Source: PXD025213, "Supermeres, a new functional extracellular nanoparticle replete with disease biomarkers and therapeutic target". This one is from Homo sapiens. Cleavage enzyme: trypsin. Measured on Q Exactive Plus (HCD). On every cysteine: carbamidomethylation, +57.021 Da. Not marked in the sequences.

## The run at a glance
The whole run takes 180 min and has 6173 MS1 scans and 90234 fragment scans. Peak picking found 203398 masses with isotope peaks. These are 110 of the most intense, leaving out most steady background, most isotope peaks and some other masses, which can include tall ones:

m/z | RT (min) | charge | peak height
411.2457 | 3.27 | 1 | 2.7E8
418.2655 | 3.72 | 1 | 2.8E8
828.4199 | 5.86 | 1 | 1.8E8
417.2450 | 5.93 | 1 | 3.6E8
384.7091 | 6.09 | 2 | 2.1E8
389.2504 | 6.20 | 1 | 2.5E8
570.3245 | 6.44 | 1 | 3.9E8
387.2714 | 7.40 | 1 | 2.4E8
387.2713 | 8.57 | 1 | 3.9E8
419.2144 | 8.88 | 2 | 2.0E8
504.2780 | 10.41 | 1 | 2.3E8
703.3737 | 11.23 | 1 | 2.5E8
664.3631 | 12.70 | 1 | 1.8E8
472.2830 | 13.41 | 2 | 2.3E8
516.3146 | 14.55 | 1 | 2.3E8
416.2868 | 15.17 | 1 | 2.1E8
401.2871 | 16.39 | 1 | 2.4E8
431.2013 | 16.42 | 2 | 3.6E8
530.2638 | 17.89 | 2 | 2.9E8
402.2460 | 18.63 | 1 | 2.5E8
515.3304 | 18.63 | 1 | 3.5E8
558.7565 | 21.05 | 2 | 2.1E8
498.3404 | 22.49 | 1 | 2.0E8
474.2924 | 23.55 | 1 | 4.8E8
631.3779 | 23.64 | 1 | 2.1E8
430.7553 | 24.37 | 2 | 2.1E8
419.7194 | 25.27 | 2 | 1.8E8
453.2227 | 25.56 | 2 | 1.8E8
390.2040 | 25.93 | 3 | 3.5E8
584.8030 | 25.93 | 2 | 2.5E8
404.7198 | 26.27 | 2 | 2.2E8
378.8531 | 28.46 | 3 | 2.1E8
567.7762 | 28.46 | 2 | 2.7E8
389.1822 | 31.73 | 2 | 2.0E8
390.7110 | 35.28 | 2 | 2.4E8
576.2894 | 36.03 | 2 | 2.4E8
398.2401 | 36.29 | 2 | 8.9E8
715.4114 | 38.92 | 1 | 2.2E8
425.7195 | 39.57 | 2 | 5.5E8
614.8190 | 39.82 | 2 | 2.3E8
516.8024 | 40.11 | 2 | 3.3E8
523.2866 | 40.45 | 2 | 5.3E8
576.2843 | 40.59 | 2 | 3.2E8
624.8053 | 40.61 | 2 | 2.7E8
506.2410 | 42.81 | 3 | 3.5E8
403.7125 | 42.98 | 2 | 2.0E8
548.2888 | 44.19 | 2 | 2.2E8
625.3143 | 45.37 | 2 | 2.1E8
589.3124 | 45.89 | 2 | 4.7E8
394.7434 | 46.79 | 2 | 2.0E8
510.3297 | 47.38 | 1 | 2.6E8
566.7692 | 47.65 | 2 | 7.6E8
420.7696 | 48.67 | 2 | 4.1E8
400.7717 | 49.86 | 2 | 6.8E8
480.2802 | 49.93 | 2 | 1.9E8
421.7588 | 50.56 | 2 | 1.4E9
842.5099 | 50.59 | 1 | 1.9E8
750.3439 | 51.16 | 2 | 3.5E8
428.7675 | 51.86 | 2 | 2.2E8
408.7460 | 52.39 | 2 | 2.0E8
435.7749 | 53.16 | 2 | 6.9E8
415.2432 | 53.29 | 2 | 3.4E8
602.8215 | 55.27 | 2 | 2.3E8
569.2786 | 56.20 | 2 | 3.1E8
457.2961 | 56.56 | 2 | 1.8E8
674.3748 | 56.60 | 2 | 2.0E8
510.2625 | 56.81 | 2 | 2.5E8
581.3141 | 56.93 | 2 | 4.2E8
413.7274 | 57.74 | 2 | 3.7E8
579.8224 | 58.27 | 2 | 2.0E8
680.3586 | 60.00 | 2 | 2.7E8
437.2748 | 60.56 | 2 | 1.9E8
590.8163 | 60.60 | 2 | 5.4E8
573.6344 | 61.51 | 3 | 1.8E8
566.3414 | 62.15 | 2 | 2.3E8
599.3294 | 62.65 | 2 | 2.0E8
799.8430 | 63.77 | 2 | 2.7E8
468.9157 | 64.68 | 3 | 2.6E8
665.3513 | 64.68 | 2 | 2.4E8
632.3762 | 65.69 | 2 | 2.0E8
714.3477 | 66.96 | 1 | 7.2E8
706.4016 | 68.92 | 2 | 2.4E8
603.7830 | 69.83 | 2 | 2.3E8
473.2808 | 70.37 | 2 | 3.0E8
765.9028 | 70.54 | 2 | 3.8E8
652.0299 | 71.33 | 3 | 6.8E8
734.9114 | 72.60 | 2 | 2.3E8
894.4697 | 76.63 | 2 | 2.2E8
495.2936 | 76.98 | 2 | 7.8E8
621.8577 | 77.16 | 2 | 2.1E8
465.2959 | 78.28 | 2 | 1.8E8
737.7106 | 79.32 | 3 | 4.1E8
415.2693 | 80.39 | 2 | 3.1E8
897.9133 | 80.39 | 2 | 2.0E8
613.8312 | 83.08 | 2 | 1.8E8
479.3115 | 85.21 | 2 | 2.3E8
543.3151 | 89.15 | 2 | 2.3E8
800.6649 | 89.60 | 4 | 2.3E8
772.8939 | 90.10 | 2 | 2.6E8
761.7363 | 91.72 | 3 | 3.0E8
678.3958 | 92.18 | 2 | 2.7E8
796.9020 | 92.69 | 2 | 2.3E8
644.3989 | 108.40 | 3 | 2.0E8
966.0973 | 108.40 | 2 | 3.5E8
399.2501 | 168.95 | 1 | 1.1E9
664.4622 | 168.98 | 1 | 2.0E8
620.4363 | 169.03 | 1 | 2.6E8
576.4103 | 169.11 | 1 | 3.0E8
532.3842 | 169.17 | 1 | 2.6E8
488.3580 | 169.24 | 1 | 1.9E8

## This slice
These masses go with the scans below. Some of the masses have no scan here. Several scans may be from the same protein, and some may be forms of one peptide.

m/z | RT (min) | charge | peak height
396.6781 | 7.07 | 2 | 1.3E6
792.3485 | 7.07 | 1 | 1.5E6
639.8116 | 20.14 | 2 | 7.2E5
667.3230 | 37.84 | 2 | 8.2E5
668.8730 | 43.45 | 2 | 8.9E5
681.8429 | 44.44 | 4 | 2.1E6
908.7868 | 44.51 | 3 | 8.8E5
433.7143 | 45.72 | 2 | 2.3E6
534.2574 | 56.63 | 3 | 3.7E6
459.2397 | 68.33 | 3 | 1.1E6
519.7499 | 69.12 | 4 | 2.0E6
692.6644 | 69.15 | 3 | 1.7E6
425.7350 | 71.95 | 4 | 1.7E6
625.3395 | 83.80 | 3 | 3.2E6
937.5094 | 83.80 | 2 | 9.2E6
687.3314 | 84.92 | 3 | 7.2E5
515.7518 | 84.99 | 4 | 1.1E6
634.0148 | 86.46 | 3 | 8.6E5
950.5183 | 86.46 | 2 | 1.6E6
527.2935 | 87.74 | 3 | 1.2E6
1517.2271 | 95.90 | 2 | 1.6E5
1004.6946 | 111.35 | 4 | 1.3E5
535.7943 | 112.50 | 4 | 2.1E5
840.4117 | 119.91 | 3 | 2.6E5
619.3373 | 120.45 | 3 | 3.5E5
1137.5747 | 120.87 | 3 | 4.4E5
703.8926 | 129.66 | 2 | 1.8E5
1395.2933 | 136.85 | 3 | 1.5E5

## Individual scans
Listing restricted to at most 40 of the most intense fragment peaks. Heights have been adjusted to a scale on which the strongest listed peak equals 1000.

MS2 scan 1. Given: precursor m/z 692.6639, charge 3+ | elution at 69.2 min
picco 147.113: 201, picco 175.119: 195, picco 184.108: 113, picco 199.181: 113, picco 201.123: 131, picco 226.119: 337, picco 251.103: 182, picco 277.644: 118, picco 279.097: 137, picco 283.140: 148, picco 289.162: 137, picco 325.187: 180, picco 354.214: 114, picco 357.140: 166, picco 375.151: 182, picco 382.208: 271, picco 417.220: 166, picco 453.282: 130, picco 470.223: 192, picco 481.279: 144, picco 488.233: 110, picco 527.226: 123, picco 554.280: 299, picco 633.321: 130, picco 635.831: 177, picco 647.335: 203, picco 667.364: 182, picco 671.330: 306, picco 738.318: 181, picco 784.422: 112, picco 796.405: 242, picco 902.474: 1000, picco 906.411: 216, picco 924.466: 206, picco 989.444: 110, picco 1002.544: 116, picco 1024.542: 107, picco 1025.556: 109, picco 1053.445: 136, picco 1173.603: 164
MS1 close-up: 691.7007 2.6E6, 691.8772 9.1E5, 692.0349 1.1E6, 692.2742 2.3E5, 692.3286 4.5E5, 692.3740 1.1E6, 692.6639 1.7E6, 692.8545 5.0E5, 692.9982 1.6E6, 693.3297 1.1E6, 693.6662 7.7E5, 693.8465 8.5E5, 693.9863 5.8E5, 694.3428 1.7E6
Best hit: DGFRDFPAM[+15.9949]VQELHQGGR
Confidence in the match: 99%
Fragment matches: 175.119 y1 | 277.644 y5^2+ | 289.162 y3 | 417.220 y4 | 527.226 b9^2+ | 554.280 y5 | 667.364 y6 | 671.330 precursor-CH4SO^3+ | 738.318 b6 | 796.405 y7 | 906.411 b8 | 924.466 y8 | 989.444 b9-CH4SO | 1053.445 b9

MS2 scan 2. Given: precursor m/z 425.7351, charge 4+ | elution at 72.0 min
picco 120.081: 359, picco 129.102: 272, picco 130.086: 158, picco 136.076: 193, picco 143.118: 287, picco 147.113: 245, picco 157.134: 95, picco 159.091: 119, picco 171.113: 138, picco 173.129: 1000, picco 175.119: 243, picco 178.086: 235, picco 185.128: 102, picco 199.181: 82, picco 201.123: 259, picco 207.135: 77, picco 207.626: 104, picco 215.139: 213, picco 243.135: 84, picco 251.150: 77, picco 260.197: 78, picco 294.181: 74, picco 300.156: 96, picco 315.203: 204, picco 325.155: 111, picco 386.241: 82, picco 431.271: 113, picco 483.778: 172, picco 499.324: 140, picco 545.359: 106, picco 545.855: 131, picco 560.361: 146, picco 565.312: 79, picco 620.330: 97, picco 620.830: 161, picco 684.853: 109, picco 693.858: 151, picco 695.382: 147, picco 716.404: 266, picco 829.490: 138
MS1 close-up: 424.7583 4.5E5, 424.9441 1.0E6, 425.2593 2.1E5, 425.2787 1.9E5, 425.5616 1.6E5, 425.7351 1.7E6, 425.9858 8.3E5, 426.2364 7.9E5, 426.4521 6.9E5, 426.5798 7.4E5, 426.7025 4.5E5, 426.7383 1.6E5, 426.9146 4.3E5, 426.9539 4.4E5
Best hit: SLLEQYHLGLDQKR
Confidence in the match: 99%
Fragment matches: 136.076 imm Y | 143.118 internal LG-CO | 171.113 internal LG | 173.129 a2 | 175.119 y1 | 201.123 b2 | 207.626 y3-NH3^2+ | 215.139 internal LE-CO | 243.135 internal LE | 251.150 internal HL | 431.271 y3 | 483.778 y8^2+ | 565.312 y9^2+ | 620.330 y10-H2O^2+ | 620.830 y10-NH3^2+ | 684.853 y11-H2O^2+ | 693.858 y11^2+ | 716.404 y6 | 829.490 y7

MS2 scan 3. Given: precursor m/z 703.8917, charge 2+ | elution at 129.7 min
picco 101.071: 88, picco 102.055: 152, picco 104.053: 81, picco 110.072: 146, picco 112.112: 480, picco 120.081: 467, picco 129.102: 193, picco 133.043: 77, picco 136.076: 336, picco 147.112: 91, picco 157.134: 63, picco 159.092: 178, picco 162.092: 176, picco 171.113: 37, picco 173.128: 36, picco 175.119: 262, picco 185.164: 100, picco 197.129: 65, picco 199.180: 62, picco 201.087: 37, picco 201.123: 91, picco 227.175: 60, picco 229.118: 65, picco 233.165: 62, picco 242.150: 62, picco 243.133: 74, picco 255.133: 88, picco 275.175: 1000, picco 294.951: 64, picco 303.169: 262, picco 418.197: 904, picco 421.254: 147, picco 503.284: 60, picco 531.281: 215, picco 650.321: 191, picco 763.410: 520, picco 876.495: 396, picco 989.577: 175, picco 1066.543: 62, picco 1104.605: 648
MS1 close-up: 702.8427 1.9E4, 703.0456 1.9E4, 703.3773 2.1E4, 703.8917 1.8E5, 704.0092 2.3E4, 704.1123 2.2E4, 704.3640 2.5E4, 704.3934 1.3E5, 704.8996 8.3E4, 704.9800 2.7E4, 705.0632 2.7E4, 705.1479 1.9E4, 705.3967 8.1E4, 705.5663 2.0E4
Best hit: [+26.0157]-YLDLILNDFVR
Confidence in the match: 85%
Fragment matches: 120.081 imm F | 136.076 imm Y | 162.092 a1 | 175.119 y1 | 199.180 internal LI-CO | 201.123 internal LD-CO | 227.175 internal LI | 229.118 internal LD | 275.175 a2 | 303.169 b2 | 418.197 b3 | 421.254 y3 | 503.284 a4 | 531.281 b4 | 650.321 y5 | 763.410 y6 | 876.495 y7 | 989.577 y8 | 1104.605 y9

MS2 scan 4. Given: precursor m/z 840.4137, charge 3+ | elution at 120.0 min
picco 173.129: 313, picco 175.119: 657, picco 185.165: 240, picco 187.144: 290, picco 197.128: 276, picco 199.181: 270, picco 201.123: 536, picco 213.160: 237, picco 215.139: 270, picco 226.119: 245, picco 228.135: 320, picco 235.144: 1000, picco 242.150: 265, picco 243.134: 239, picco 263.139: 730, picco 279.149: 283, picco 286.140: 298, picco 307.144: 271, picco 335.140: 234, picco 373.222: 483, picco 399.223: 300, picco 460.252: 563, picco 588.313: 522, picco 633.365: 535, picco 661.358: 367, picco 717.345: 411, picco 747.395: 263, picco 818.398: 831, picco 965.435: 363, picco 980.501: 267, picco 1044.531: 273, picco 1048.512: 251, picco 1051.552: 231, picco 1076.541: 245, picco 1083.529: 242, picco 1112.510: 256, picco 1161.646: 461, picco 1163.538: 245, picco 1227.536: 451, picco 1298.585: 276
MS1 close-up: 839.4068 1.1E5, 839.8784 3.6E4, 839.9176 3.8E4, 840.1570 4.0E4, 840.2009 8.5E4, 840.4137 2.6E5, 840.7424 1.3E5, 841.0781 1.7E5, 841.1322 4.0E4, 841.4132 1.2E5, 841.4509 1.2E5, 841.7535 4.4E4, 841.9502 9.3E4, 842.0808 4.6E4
Best hit: YVVGELIWNFADFM[+15.9949]TEQSPTR
Confidence in the match: 90%
Fragment matches: 175.119 y1 | 215.139 internal EL-CO | 235.144 a2 | 243.134 internal EL | 263.139 b2 | 286.140 internal VGE | 373.222 y3 | 399.223 internal VGEL | 460.252 y4 | 588.313 y5 | 633.365 a6 | 661.358 b6 | 717.345 y6 | 818.398 y7 | 965.435 y8 | 1048.512 y9-CH4SO | 1112.510 y9 | 1163.538 y10-CH4SO | 1227.536 y10 | 1298.585 y11

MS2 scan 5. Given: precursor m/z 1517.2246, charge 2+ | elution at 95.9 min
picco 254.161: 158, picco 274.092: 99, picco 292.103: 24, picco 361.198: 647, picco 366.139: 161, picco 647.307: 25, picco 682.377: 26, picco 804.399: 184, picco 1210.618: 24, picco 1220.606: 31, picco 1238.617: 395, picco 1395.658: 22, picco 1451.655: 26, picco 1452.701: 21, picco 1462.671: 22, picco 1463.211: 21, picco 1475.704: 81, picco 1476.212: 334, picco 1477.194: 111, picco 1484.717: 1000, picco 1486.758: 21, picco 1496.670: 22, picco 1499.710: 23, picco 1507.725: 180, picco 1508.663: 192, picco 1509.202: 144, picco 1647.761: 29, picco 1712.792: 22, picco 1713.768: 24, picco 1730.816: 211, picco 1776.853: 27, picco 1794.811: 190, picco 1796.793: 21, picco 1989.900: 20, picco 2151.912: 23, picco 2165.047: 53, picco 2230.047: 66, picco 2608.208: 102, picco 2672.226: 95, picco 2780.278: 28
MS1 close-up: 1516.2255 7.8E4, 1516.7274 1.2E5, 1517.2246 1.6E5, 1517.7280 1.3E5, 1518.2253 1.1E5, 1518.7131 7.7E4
Best hit: RPLWESGPTVDM[+15.9949]PVPSSFNDISQDWR isolated at M+1
Confidence in the match: 90%
Fragment matches: 254.161 b2 | 361.198 y2 | 804.399 y6 | 1210.618 a11 | 1220.606 b11-H2O | 1238.617 b11 | 1451.655 y12 | 1484.717 precursor-CH4SO^2+ | 1730.816 y15-CH4SO | 1794.811 y15 | 2672.226 b24

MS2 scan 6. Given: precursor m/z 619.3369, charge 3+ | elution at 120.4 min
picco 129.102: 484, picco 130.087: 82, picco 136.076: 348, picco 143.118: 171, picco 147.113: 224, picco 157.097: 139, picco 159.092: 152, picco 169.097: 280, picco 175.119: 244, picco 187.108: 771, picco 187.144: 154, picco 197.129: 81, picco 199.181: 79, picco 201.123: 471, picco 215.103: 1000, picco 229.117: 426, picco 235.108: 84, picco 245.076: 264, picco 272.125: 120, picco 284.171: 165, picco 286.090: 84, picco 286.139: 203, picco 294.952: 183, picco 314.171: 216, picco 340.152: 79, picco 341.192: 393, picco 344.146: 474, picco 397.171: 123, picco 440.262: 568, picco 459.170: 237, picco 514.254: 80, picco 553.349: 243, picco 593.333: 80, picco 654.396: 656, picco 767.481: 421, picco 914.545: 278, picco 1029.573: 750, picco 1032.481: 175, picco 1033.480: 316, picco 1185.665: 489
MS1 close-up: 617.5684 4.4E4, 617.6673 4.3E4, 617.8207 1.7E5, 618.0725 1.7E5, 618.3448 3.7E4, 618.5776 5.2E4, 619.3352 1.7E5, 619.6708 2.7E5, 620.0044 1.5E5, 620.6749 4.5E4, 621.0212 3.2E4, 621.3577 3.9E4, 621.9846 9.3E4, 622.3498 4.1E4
Best hit: VDVEDLGVDFLTIVGHK
Confidence in the match: 99%
Fragment matches: 129.102 y1-H2O | 130.087 y1-NH3 | 147.113 y1 | 157.097 internal GV | 187.108 a2 | 201.123 internal VE-CO | 215.103 b2 | 229.117 internal VE | 245.076 internal ED | 272.125 internal GVD | 284.171 y2 | 286.139 internal DLG | 314.171 b3 | 341.192 y3 | 344.146 internal DVE | 440.262 y4 | 459.170 internal DVED | 553.349 y5 | 593.333 y11^2+ | 654.396 y6 | 767.481 y7 | 914.545 y8 | 1029.573 y9 | 1185.665 y11

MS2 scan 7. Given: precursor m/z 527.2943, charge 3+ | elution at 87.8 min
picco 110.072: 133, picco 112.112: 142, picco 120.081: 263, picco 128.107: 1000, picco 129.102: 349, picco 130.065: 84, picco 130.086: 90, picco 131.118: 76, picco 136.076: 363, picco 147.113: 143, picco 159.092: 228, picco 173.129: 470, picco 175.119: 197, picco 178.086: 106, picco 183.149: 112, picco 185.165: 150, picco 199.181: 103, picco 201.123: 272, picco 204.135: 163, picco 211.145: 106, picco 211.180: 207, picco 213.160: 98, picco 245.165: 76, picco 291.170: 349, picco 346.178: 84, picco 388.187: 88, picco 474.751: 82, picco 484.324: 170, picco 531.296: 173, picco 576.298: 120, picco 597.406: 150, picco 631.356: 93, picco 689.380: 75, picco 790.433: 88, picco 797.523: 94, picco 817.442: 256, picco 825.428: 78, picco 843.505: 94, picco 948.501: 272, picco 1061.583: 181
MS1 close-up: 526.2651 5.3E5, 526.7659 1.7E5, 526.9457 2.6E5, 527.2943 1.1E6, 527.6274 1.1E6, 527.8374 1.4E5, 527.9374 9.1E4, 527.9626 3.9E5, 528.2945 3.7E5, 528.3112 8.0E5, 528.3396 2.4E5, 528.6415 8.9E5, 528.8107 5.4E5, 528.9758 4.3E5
Best hit: [+42.0106]-LYSILGTTLKDEGK
Confidence in the match: 85%
Fragment matches: 128.107 a1 | 129.102 y1-H2O | 130.086 y1-NH3 | 136.076 imm Y | 147.113 y1 | 173.129 internal SI-CO | 201.123 internal SI | 204.135 y2 | 291.170 a2 | 388.187 b3-H2O | 474.751 y9^2+ | 531.296 y10^2+ | 576.298 y5 | 631.356 y12^2+ | 689.380 b6 | 790.433 b7 | 948.501 y9 | 1061.583 y10

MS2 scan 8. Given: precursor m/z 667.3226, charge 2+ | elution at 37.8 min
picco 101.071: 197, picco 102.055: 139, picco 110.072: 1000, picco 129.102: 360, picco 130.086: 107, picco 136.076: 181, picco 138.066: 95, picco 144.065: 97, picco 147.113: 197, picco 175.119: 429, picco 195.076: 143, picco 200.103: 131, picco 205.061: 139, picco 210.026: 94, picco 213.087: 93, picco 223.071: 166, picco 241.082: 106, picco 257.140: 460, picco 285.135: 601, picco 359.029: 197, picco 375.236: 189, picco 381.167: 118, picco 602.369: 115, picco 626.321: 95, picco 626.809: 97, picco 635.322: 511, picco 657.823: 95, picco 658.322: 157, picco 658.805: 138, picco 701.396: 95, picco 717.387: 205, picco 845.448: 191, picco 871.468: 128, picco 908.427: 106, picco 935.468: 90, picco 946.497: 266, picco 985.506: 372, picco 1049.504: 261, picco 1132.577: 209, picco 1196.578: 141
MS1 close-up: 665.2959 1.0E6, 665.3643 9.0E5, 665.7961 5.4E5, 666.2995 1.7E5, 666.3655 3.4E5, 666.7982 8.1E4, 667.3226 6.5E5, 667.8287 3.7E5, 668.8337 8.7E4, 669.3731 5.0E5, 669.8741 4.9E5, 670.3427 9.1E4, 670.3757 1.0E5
Best hit: HFNSM[+15.9949]SGPATLR
Confidence in the match: 90%
Fragment matches: 110.072 imm H | 175.119 y1 | 257.140 a2 | 285.135 b2 | 381.167 b3-H2O | 635.322 precursor-CH4SO^2+ | 658.322 precursor-H2O^2+ | 658.805 precursor-NH3^2+ | 701.396 y7 | 871.468 y9-CH4SO | 935.468 y9 | 985.506 y10-CH4SO | 1049.504 y10 | 1132.577 y11-CH4SO | 1196.578 y11

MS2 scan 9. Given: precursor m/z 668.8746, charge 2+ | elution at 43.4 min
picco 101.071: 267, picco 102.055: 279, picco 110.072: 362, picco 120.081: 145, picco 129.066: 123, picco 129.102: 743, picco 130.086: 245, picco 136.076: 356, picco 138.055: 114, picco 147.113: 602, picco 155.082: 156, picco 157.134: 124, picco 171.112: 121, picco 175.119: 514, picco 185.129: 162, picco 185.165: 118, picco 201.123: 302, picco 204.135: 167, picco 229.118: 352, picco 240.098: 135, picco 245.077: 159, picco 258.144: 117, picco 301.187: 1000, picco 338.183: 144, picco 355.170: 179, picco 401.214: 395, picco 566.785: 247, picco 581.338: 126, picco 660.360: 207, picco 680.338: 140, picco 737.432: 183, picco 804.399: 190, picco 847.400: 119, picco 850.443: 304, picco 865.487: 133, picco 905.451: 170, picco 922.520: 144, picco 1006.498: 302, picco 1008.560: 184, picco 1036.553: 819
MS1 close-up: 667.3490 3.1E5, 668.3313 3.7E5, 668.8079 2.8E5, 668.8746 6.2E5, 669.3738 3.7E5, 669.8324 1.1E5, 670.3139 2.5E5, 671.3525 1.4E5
Best hit: [+26.0157]-RGDIIGVQGNPGK
Confidence in the match: 45%
Fragment matches: 101.071 imm Q | 129.102 y1-H2O | 130.086 y1-NH3 | 147.113 y1 | 204.135 y2 | 301.187 y3 | 355.170 b3 | 581.338 b5 | 660.360 precursor-NH3^2+ | 737.432 b7 | 865.487 b8 | 1008.560 a10 | 1036.553 b10

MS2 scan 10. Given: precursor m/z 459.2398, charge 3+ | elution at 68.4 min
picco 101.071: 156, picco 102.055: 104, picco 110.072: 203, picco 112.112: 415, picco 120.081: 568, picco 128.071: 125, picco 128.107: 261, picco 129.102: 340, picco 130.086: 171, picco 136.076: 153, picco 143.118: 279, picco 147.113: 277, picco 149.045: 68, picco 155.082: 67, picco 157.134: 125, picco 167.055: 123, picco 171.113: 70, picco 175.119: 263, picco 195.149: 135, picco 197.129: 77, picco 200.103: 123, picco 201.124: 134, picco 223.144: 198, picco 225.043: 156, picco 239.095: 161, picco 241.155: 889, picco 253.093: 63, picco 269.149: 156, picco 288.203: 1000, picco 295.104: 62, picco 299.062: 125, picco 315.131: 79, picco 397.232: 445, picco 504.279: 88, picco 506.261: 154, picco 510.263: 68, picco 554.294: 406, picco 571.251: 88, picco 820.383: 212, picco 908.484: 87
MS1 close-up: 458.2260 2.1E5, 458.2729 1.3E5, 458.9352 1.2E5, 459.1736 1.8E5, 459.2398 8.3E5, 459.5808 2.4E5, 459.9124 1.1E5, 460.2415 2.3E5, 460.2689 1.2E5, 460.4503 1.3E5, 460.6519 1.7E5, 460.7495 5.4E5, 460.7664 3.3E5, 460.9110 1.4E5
Best hit: [+42.0106]-LYHDIAQQAFK
Confidence in the match: 30%
Fragment matches: 101.071 imm Q | 110.072 imm H | 120.081 imm F | 128.107 a1 | 129.102 y1-H2O | 130.086 y1-NH3 | 136.076 imm Y | 147.113 y1 | 571.251 b4

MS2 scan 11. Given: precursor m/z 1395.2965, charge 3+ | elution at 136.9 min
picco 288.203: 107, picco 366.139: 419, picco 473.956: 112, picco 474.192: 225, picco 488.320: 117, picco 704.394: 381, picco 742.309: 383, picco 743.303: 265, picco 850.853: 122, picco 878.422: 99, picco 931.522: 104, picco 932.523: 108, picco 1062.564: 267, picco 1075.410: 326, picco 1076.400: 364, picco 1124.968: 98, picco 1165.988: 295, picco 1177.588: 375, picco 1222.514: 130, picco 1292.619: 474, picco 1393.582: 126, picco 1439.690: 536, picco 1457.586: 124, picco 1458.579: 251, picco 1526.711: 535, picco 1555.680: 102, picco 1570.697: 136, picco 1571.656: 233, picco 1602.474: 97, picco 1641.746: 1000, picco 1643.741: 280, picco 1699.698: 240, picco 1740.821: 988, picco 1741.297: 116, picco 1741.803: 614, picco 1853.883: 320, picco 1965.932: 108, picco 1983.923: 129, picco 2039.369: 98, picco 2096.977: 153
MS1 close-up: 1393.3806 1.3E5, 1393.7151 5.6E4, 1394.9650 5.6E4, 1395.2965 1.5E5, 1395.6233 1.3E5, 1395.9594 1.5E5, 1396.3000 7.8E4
Best hit: SRDN[+0.9840]GPDGM[+15.9949]EPEGVIESNWNEIVDSFDDMNLSESLLR
Confidence in the match: 90%
Fragment matches: 288.203 y2 | 474.192 b4 | 488.320 y4 | 704.394 y6 | 743.303 b7 | 850.853 b16^2+ | 931.522 y8 | 932.523 y8 13C | 1062.564 y9 | 1076.400 b10 | 1165.988 b21^2+ | 1177.588 y10 | 1222.514 b22^2+ | 1292.619 y11 | 1439.690 y12 | 1458.579 b14 | 1526.711 y13 | 1571.656 b15 | 1641.746 y14 | 1740.821 y15 | 1853.883 y16 | 1965.932 y17-NH3 | 2096.977 y18

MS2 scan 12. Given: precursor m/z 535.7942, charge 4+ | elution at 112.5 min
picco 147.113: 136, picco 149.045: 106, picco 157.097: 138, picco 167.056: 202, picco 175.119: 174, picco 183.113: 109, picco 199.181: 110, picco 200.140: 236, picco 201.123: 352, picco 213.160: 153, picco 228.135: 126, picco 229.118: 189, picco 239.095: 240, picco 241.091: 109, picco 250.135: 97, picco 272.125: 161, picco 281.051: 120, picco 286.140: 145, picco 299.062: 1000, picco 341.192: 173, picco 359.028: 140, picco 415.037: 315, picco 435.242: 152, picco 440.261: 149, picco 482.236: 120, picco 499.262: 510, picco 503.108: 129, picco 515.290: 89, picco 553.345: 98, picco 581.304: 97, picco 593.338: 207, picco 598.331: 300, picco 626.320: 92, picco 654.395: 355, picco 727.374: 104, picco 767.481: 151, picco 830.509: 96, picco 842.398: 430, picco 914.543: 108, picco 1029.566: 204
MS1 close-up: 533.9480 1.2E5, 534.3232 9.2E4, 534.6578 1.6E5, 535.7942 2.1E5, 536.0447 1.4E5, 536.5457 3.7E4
Compared with scan 6, the neutral mass is about 284.16 Da heavier. The peaks in common include scan 6's y3, y4, y5, y6, y7, y8, y9 and y11^2+. Shifted by that mass: that scan's b2 to 499.262 (b4 here), b3 to 598.331 (b5 here).
Best hit: QRVDVEDLGVDFLTIVGHK
Confidence in the match: 99%
Fragment matches: 147.113 y1 | 157.097 internal GV | 201.123 internal VE-CO | 213.160 internal IV | 229.118 internal VE | 250.135 b4^2+ | 272.125 internal GVD | 286.140 internal DLG | 341.192 y3 | 440.261 y4 | 482.236 b4-NH3 | 499.262 b4 | 515.290 y9^2+ | 553.345 y5 | 581.304 b5-NH3 | 593.338 y11^2+ | 598.331 b5 | 654.395 y6 | 727.374 b6 | 767.481 y7 | 842.398 b7 | 914.543 y8 | 1029.566 y9

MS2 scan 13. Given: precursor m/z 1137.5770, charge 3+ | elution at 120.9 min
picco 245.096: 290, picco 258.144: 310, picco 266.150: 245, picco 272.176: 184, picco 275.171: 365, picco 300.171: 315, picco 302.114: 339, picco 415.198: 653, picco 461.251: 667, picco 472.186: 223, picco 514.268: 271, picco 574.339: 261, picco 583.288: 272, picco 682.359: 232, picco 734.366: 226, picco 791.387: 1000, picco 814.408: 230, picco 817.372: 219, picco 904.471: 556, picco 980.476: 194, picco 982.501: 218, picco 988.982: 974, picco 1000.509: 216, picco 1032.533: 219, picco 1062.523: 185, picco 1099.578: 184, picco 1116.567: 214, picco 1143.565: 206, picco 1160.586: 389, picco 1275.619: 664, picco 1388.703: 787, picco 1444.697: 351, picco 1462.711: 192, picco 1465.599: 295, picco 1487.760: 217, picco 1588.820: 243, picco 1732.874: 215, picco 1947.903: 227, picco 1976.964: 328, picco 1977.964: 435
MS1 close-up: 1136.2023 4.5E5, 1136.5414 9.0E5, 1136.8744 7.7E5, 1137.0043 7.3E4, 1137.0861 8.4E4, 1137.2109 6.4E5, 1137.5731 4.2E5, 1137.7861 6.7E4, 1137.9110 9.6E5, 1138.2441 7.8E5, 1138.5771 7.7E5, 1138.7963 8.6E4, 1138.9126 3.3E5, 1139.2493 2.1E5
Best hit: IWDVSVNSVVSTFPM[+15.9949]GSTVLDQQLGCLWQK
Confidence in the match: 90%
Fragment matches: 245.096 internal PM[+15.9949] | 258.144 y2-NH3 | 272.176 a2 | 275.171 y2 | 300.171 b2 | 302.114 internal WD | 415.198 b3 | 461.251 y3 | 514.268 b4 | 574.339 y4 | 583.288 b5-H2O | 682.359 b6-H2O | 734.366 y5 | 791.387 y6 | 814.408 b7 | 904.471 y7 | 980.476 y17-NH3^2+ | 982.501 b9-H2O | 988.982 y17^2+ | 1000.509 b9 | 1032.533 y8 | 1062.523 y18^2+ | 1099.578 b10 | 1143.565 y9-NH3 | 1160.586 y9 | 1275.619 y10 | 1388.703 y11 | 1487.760 y12 | 1588.820 y13 | 1732.874 y15 | 1976.964 y17 | 1977.964 y17 13C

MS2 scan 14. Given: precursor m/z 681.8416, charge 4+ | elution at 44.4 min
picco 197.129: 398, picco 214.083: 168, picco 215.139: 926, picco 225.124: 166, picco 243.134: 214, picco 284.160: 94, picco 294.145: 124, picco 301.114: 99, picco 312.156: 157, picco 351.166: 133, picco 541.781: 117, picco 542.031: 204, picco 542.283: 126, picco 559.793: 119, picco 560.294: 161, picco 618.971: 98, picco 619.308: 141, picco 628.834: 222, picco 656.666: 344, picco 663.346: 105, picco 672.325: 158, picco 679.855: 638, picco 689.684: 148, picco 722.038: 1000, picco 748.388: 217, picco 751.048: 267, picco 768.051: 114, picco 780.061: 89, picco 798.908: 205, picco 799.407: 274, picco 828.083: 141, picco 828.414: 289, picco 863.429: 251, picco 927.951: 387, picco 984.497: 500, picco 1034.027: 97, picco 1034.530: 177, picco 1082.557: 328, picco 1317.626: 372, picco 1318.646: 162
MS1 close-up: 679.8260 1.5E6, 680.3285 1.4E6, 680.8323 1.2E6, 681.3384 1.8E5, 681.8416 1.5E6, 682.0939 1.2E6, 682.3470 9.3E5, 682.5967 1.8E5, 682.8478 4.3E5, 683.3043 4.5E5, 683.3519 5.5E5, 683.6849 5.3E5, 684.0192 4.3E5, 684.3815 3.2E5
Best hit: ELSGSSPVLEETHPAHQQGASRPGPR
Confidence in the match: 90%
Fragment matches: 197.129 internal PV | 215.139 a2 | 225.124 b2-H2O | 243.134 b2 | 284.160 internal SPV | 312.156 b3-H2O | 618.971 y17^3+ | 619.308 y17^3+ 13C | 656.666 y18^3+ | 679.855 y13^2+ | 689.684 y19^3+ | 722.038 y20^3+ | 748.388 y14^2+ | 751.048 y21^3+ | 780.061 y22^3+ | 798.908 y15^2+ | 799.407 y15^2+ 13C | 828.083 y24^3+ | 828.414 y24^3+ 13C | 863.429 y16^2+ | 927.951 y17^2+ | 984.497 y18^2+ | 1034.027 y19^2+ | 1034.530 y19^2+ 13C | 1082.557 y20^2+

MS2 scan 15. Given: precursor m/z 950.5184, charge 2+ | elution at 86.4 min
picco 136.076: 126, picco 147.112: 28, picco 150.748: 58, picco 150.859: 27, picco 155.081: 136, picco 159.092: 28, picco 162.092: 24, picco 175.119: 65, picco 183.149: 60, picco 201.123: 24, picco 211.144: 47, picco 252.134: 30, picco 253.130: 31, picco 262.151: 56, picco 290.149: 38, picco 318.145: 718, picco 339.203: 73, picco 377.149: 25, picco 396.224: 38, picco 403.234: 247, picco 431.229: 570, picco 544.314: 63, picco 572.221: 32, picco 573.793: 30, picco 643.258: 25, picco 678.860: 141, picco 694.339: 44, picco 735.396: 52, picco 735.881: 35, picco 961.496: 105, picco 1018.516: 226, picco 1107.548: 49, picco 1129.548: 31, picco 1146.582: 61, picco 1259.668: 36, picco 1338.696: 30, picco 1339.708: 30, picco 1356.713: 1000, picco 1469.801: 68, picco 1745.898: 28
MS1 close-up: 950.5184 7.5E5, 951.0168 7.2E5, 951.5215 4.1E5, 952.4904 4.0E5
Best hit: [+26.0157]-AGYIIPLQGPGLTTTESR
Confidence in the match: 90%
Fragment matches: 136.076 imm Y | 155.081 b2 | 175.119 y1 | 183.149 internal IP-CO | 211.144 internal IP | 262.151 y2 | 290.149 a3 | 318.145 b3 | 339.203 internal PLQ | 396.224 internal PLQG | 403.234 a4 | 431.229 b4 | 544.314 b5 | 573.793 y11^2+ | 678.860 y13^2+ | 694.339 y6 | 735.396 y14^2+ | 961.496 y9 | 1018.516 y10 | 1129.548 y11-NH3 | 1146.582 y11 | 1259.668 y12 | 1338.696 y13-H2O | 1339.708 y13-H2O 13C | 1356.713 y13 | 1469.801 y14

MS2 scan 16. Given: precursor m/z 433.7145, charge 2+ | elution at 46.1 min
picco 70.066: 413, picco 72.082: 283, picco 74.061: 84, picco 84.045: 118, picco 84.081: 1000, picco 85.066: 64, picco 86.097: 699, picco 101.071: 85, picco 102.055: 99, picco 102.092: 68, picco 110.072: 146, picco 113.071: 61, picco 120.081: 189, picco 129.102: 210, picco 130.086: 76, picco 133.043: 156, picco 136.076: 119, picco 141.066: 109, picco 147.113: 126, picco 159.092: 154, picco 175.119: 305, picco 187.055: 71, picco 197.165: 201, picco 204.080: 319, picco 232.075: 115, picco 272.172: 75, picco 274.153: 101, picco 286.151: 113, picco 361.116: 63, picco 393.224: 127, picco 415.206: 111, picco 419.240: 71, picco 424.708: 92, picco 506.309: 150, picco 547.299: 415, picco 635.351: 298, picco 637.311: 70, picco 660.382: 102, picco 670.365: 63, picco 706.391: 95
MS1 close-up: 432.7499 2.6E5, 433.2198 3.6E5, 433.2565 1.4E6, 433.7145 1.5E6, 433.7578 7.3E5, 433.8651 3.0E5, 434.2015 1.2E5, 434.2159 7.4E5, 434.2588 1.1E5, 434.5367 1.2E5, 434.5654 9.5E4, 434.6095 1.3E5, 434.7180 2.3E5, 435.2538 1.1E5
Best hit: CAEIFAR
Confidence in the match: 99%
Fragment matches: 84.045 imm E-H2O | 86.097 imm L/I | 102.055 imm E | 120.081 imm F | 133.043 a1 | 175.119 y1 | 204.080 a2 | 232.075 b2 | 361.116 b3 | 393.224 y3 | 424.708 precursor-H2O^2+ | 506.309 y4 | 635.351 y5 | 706.391 y6

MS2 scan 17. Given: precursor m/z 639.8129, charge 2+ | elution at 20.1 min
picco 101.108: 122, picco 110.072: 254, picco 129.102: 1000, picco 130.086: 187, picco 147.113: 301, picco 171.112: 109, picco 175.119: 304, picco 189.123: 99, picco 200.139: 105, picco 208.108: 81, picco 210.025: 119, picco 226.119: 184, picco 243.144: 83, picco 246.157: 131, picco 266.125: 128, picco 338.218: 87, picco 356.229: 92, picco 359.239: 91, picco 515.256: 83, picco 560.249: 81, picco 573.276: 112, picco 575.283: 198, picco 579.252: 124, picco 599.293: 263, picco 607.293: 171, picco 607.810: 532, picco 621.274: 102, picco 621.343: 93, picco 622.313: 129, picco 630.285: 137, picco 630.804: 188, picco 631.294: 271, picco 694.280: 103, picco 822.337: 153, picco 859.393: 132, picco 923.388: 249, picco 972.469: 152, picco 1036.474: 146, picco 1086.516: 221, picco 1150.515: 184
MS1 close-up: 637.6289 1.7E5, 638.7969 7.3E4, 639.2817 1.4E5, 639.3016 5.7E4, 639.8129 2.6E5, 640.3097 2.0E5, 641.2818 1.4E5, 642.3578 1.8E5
Best hit: KNLTQDEM[+15.9949]QR
Confidence in the match: 99%
Fragment matches: 101.108 a1 | 175.119 y1 | 226.119 b2-NH3 | 243.144 b2 | 338.218 b3-H2O | 356.229 b3 | 515.256 y4-CH4SO | 579.252 y4 | 607.810 precursor-CH4SO^2+ | 630.285 y5-CH4SO | 630.804 precursor-H2O^2+ | 631.294 precursor-NH3^2+ | 694.280 y5 | 822.337 y6 | 859.393 y7-CH4SO | 923.388 y7 | 972.469 y8-CH4SO | 1036.474 y8 | 1086.516 y9-CH4SO | 1150.515 y9

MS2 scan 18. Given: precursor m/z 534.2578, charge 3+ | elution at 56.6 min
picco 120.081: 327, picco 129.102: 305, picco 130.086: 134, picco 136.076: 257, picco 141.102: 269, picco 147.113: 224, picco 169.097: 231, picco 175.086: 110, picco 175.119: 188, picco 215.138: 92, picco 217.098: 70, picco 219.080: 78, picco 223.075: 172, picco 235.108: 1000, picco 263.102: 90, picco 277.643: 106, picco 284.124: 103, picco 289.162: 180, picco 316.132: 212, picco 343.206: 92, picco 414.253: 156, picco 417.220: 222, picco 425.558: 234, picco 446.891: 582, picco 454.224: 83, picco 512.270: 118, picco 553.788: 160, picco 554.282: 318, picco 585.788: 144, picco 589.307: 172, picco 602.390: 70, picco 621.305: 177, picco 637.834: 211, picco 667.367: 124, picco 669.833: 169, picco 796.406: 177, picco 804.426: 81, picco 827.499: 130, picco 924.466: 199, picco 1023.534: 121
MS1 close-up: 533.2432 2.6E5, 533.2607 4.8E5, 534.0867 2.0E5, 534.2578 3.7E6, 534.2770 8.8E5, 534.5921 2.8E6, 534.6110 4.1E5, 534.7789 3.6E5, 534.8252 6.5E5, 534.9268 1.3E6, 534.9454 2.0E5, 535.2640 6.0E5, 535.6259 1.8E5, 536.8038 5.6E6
Against scan 1, this peptide measures about 475.22 Da lighter. Shared peaks include scan 1's y1, y3, y4, y5, y5^2+, y6, y7 and y8. Shifted by that mass: that scan's b6 to 263.102 (b2 here).
Best hit: DFPAM[+15.9949]VQELHQGGR
Confidence in the match: 99%
Fragment matches: 120.081 imm F | 141.102 internal PA-CO | 169.097 internal PA | 175.119 y1 | 219.080 internal AM[+15.9949] | 235.108 a2 | 263.102 b2 | 277.643 y5^2+ | 289.162 y3 | 316.132 internal PAM[+15.9949] | 417.220 y4 | 446.891 y12^3+ | 454.224 y8-NH3^2+ | 512.270 y9^2+ | 553.788 y10-CH4SO^2+ | 554.282 y5 | 585.788 y10^2+ | 589.307 y11-CH4SO^2+ | 621.305 y11^2+ | 637.834 y12-CH4SO^2+ | 667.367 y6 | 669.833 y12^2+ | 796.406 y7 | 924.466 y8 | 1023.534 y9

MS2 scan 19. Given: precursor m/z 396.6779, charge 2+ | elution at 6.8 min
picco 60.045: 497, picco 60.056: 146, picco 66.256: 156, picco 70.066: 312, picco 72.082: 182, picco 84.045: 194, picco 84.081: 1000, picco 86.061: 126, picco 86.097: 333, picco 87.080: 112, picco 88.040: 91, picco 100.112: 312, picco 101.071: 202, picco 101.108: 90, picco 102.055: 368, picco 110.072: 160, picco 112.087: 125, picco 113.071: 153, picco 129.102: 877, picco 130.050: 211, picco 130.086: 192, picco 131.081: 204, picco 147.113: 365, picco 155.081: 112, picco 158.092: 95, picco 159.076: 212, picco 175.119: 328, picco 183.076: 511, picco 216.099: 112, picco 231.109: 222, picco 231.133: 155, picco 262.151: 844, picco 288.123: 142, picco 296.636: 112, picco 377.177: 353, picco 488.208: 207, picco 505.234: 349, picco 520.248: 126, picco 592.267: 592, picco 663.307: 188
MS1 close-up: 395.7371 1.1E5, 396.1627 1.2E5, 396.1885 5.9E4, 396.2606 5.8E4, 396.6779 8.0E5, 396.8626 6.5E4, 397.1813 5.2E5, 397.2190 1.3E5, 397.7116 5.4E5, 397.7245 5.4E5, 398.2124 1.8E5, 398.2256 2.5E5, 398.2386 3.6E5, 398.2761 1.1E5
Best hit: [+42.0106]-SASQDSR
Confidence in the match: 99%
Fragment matches: 60.045 imm S | 84.045 imm Q-NH3 | 88.040 imm D | 101.071 imm Q | 102.055 a1 | 112.087 imm R-NH3 | 130.050 b1 | 158.092 y1-NH3 | 175.119 y1 | 183.076 b2-H2O | 262.151 y2 | 288.123 b3 | 296.636 y5^2+ | 377.177 y3 | 488.208 y4-NH3 | 505.234 y4 | 592.267 y5 | 663.307 y6

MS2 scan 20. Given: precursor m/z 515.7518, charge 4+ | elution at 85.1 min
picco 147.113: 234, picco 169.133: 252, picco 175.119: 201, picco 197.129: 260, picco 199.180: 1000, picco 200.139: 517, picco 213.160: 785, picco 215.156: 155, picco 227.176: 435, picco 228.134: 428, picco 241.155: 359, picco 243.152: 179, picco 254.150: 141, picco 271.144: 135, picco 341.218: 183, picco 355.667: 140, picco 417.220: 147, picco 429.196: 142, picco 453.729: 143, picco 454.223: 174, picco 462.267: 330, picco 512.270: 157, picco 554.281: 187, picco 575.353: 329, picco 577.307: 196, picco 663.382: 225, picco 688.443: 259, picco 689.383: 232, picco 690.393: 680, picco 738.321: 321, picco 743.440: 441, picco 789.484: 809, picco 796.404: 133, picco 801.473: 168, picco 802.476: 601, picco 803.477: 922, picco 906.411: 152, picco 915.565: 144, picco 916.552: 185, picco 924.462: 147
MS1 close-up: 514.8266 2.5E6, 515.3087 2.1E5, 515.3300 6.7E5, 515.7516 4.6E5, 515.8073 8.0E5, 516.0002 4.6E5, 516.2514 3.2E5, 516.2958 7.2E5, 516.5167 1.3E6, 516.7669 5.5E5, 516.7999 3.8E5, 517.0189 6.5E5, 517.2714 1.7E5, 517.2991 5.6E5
Relative to scan 1, this peptide measures about 15.99 Da lighter. The peaks in common include scan 1's b6, b8, y1, y4, y5, y7 and y8.
Best hit: DGFRDFPAMVQELHQGGR
Confidence in the match: 90%
Fragment matches: 175.119 y1 | 417.220 y4 | 453.729 y8-H2O^2+ | 454.223 y8-NH3^2+ | 512.270 y9^2+ | 554.281 y5 | 738.321 b6 | 796.404 y7 | 906.411 b8 | 924.462 y8

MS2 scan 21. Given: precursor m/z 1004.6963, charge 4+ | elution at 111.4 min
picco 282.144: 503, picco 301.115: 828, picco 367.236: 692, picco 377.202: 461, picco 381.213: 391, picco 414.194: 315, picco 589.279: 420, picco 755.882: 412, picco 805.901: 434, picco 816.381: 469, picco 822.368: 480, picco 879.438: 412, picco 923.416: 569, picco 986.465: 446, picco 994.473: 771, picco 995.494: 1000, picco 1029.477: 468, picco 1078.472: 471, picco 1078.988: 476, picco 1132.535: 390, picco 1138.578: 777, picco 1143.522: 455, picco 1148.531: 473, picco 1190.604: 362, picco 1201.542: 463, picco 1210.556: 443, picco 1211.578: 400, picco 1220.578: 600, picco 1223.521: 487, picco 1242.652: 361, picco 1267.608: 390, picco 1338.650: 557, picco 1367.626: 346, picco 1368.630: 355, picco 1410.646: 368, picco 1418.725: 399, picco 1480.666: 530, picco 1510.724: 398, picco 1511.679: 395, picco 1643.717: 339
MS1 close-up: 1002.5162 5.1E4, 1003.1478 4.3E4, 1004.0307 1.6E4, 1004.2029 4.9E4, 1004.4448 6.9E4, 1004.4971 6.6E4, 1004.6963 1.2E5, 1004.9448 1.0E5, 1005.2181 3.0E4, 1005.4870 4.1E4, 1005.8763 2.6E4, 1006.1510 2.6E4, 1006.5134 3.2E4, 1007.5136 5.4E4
Best hit: NEGIDLTHNPEFTTCEFYMAYADYHDLM[+15.9949]EITEK isolated at M+2
Confidence in the match: 90%
Fragment matches: 301.115 b3 | 377.202 y3 | 414.194 b4 | 822.368 y13^2+ | 879.438 y7 | 923.416 y15^2+ | 994.473 b9 | 1078.472 y17^2+ | 1220.578 b11 | 1367.626 b12 | 1368.630 b12 13C | 1480.666 y12 | 1643.717 y13

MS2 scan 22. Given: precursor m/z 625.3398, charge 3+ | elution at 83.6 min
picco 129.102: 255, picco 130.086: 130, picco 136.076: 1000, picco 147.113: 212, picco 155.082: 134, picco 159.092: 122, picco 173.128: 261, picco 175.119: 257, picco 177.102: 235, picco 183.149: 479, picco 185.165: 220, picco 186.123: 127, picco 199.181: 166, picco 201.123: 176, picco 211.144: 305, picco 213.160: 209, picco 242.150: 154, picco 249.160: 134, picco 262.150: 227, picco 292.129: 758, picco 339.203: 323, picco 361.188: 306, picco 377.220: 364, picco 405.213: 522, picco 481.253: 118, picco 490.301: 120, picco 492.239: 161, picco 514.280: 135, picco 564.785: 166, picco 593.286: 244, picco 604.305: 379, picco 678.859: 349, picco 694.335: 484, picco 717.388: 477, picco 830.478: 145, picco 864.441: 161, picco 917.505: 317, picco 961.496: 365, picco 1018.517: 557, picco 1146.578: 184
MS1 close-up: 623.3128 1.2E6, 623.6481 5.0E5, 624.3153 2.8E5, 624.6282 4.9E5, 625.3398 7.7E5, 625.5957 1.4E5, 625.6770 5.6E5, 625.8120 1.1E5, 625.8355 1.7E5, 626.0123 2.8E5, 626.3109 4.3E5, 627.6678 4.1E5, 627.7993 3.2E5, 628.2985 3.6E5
Against scan 15, the neutral mass is about 26.02 Da lighter. The peaks in common include scan 15's y1, y2, y6, y9, y10, y11 and y13^2+. Moved by the same mass: that scan's b3 to 292.129, b4 to 405.213.
Best hit: AGYIIPLQGPGLTTTESR
Confidence in the match: 99%
Fragment matches: 136.076 imm Y | 155.082 internal GP | 175.119 y1 | 183.149 internal IP-CO | 211.144 internal IP | 242.150 internal LQ | 262.150 y2 | 292.129 b3 | 339.203 internal PLQ | 377.220 a4 | 405.213 b4 | 481.253 y9^2+ | 492.239 y4 | 564.785 y11-H2O^2+ | 593.286 y5 | 678.859 y13^2+ | 694.335 y6 | 864.441 y8 | 961.496 y9 | 1018.517 y10 | 1146.578 y11

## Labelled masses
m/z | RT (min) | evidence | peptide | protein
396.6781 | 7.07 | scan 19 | [+42.0106]-SASQDSR | EIF4A1
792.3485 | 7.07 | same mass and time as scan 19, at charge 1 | [+42.0106]-SASQDSR | EIF4A1
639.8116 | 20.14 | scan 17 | KNLTQDEM[+15.9949]QR | EIF3A
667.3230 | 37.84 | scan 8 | HFNSM[+15.9949]SGPATLR | ACOT9
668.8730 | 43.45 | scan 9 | [+26.0157]-RGDIIGVQGNPGK (only a guess) | KARS1, if the peptide is right
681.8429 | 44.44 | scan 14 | ELSGSSPVLEETHPAHQQGASRPGPR | GAA
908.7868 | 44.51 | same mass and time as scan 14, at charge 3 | ELSGSSPVLEETHPAHQQGASRPGPR | GAA
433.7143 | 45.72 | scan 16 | CAEIFAR | FARSB
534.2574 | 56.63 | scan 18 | DFPAM[+15.9949]VQELHQGGR | GAA
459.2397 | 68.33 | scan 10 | [+42.0106]-LYHDIAQQAFK (only a guess) | EIF3A, if the peptide is right
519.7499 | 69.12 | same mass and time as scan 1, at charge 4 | DGFRDFPAM[+15.9949]VQELHQGGR | GAA
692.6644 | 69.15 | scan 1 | DGFRDFPAM[+15.9949]VQELHQGGR | GAA
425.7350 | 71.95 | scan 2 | SLLEQYHLGLDQKR | GUSB
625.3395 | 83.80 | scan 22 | AGYIIPLQGPGLTTTESR | GAA
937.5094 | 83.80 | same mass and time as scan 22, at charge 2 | AGYIIPLQGPGLTTTESR | GAA
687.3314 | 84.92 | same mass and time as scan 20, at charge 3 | DGFRDFPAMVQELHQGGR | GAA
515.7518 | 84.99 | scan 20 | DGFRDFPAMVQELHQGGR | GAA
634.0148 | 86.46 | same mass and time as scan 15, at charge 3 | [+26.0157]-AGYIIPLQGPGLTTTESR | GAA
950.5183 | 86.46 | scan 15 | [+26.0157]-AGYIIPLQGPGLTTTESR | GAA
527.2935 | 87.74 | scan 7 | [+42.0106]-LYSILGTTLKDEGK | WDR1
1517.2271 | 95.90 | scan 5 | RPLWESGPTVDM[+15.9949]PVPSSFNDISQDWR isolated at M+1 | GUSB
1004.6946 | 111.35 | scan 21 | NEGIDLTHNPEFTTCEFYMAYADYHDLM[+15.9949]EITEK isolated at M+2 | KARS1
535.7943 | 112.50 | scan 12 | QRVDVEDLGVDFLTIVGHK | SCLY
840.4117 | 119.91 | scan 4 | YVVGELIWNFADFM[+15.9949]TEQSPTR | GUSB
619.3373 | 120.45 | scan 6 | VDVEDLGVDFLTIVGHK | SCLY
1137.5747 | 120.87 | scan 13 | IWDVSVNSVVSTFPM[+15.9949]GSTVLDQQLGCLWQK | WDR1
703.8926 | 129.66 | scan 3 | [+26.0157]-YLDLILNDFVR | KARS1
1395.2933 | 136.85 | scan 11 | SRDN[+0.9840]GPDGM[+15.9949]EPEGVIESNWNEIVDSFDDMNLSESLLR | EIF4A1

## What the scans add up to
- Scans 1, 14, 15, 18, 20 and 22: 4 peptides of Lysosomal alpha-glucosidase (GAA, P10253). These scans cover residues 41-66, 419-436 and 820-837 of its 952 residues.
- Scans 2, 4 and 5: 3 peptides of Beta-glucuronidase (GUSB, P08236). These scans cover residues 66-91, 564-577 and 580-600 of its 651 residues.
- Scans 3 and 21: 2 peptides of Lysine--tRNA ligase (KARS1, Q15046). These scans cover residues 231-241 and 324-356 of its 597 residues. Scan 9 may belong here too.
- Scans 6 and 12: 2 peptides of Selenocysteine lyase (SCLY, Q96I15). These scans cover residues 241-259 of its 445 residues.
- Scans 7 and 13: 2 peptides of WD repeat-containing protein 1 (WDR1, O75083). These scans cover residues 260-289 and 471-484 of its 606 residues.
- Scans 11 and 19: 2 peptides of Eukaryotic initiation factor 4A-I (EIF4A1, P60842). These scans cover residues 2-45 of its 406 residues.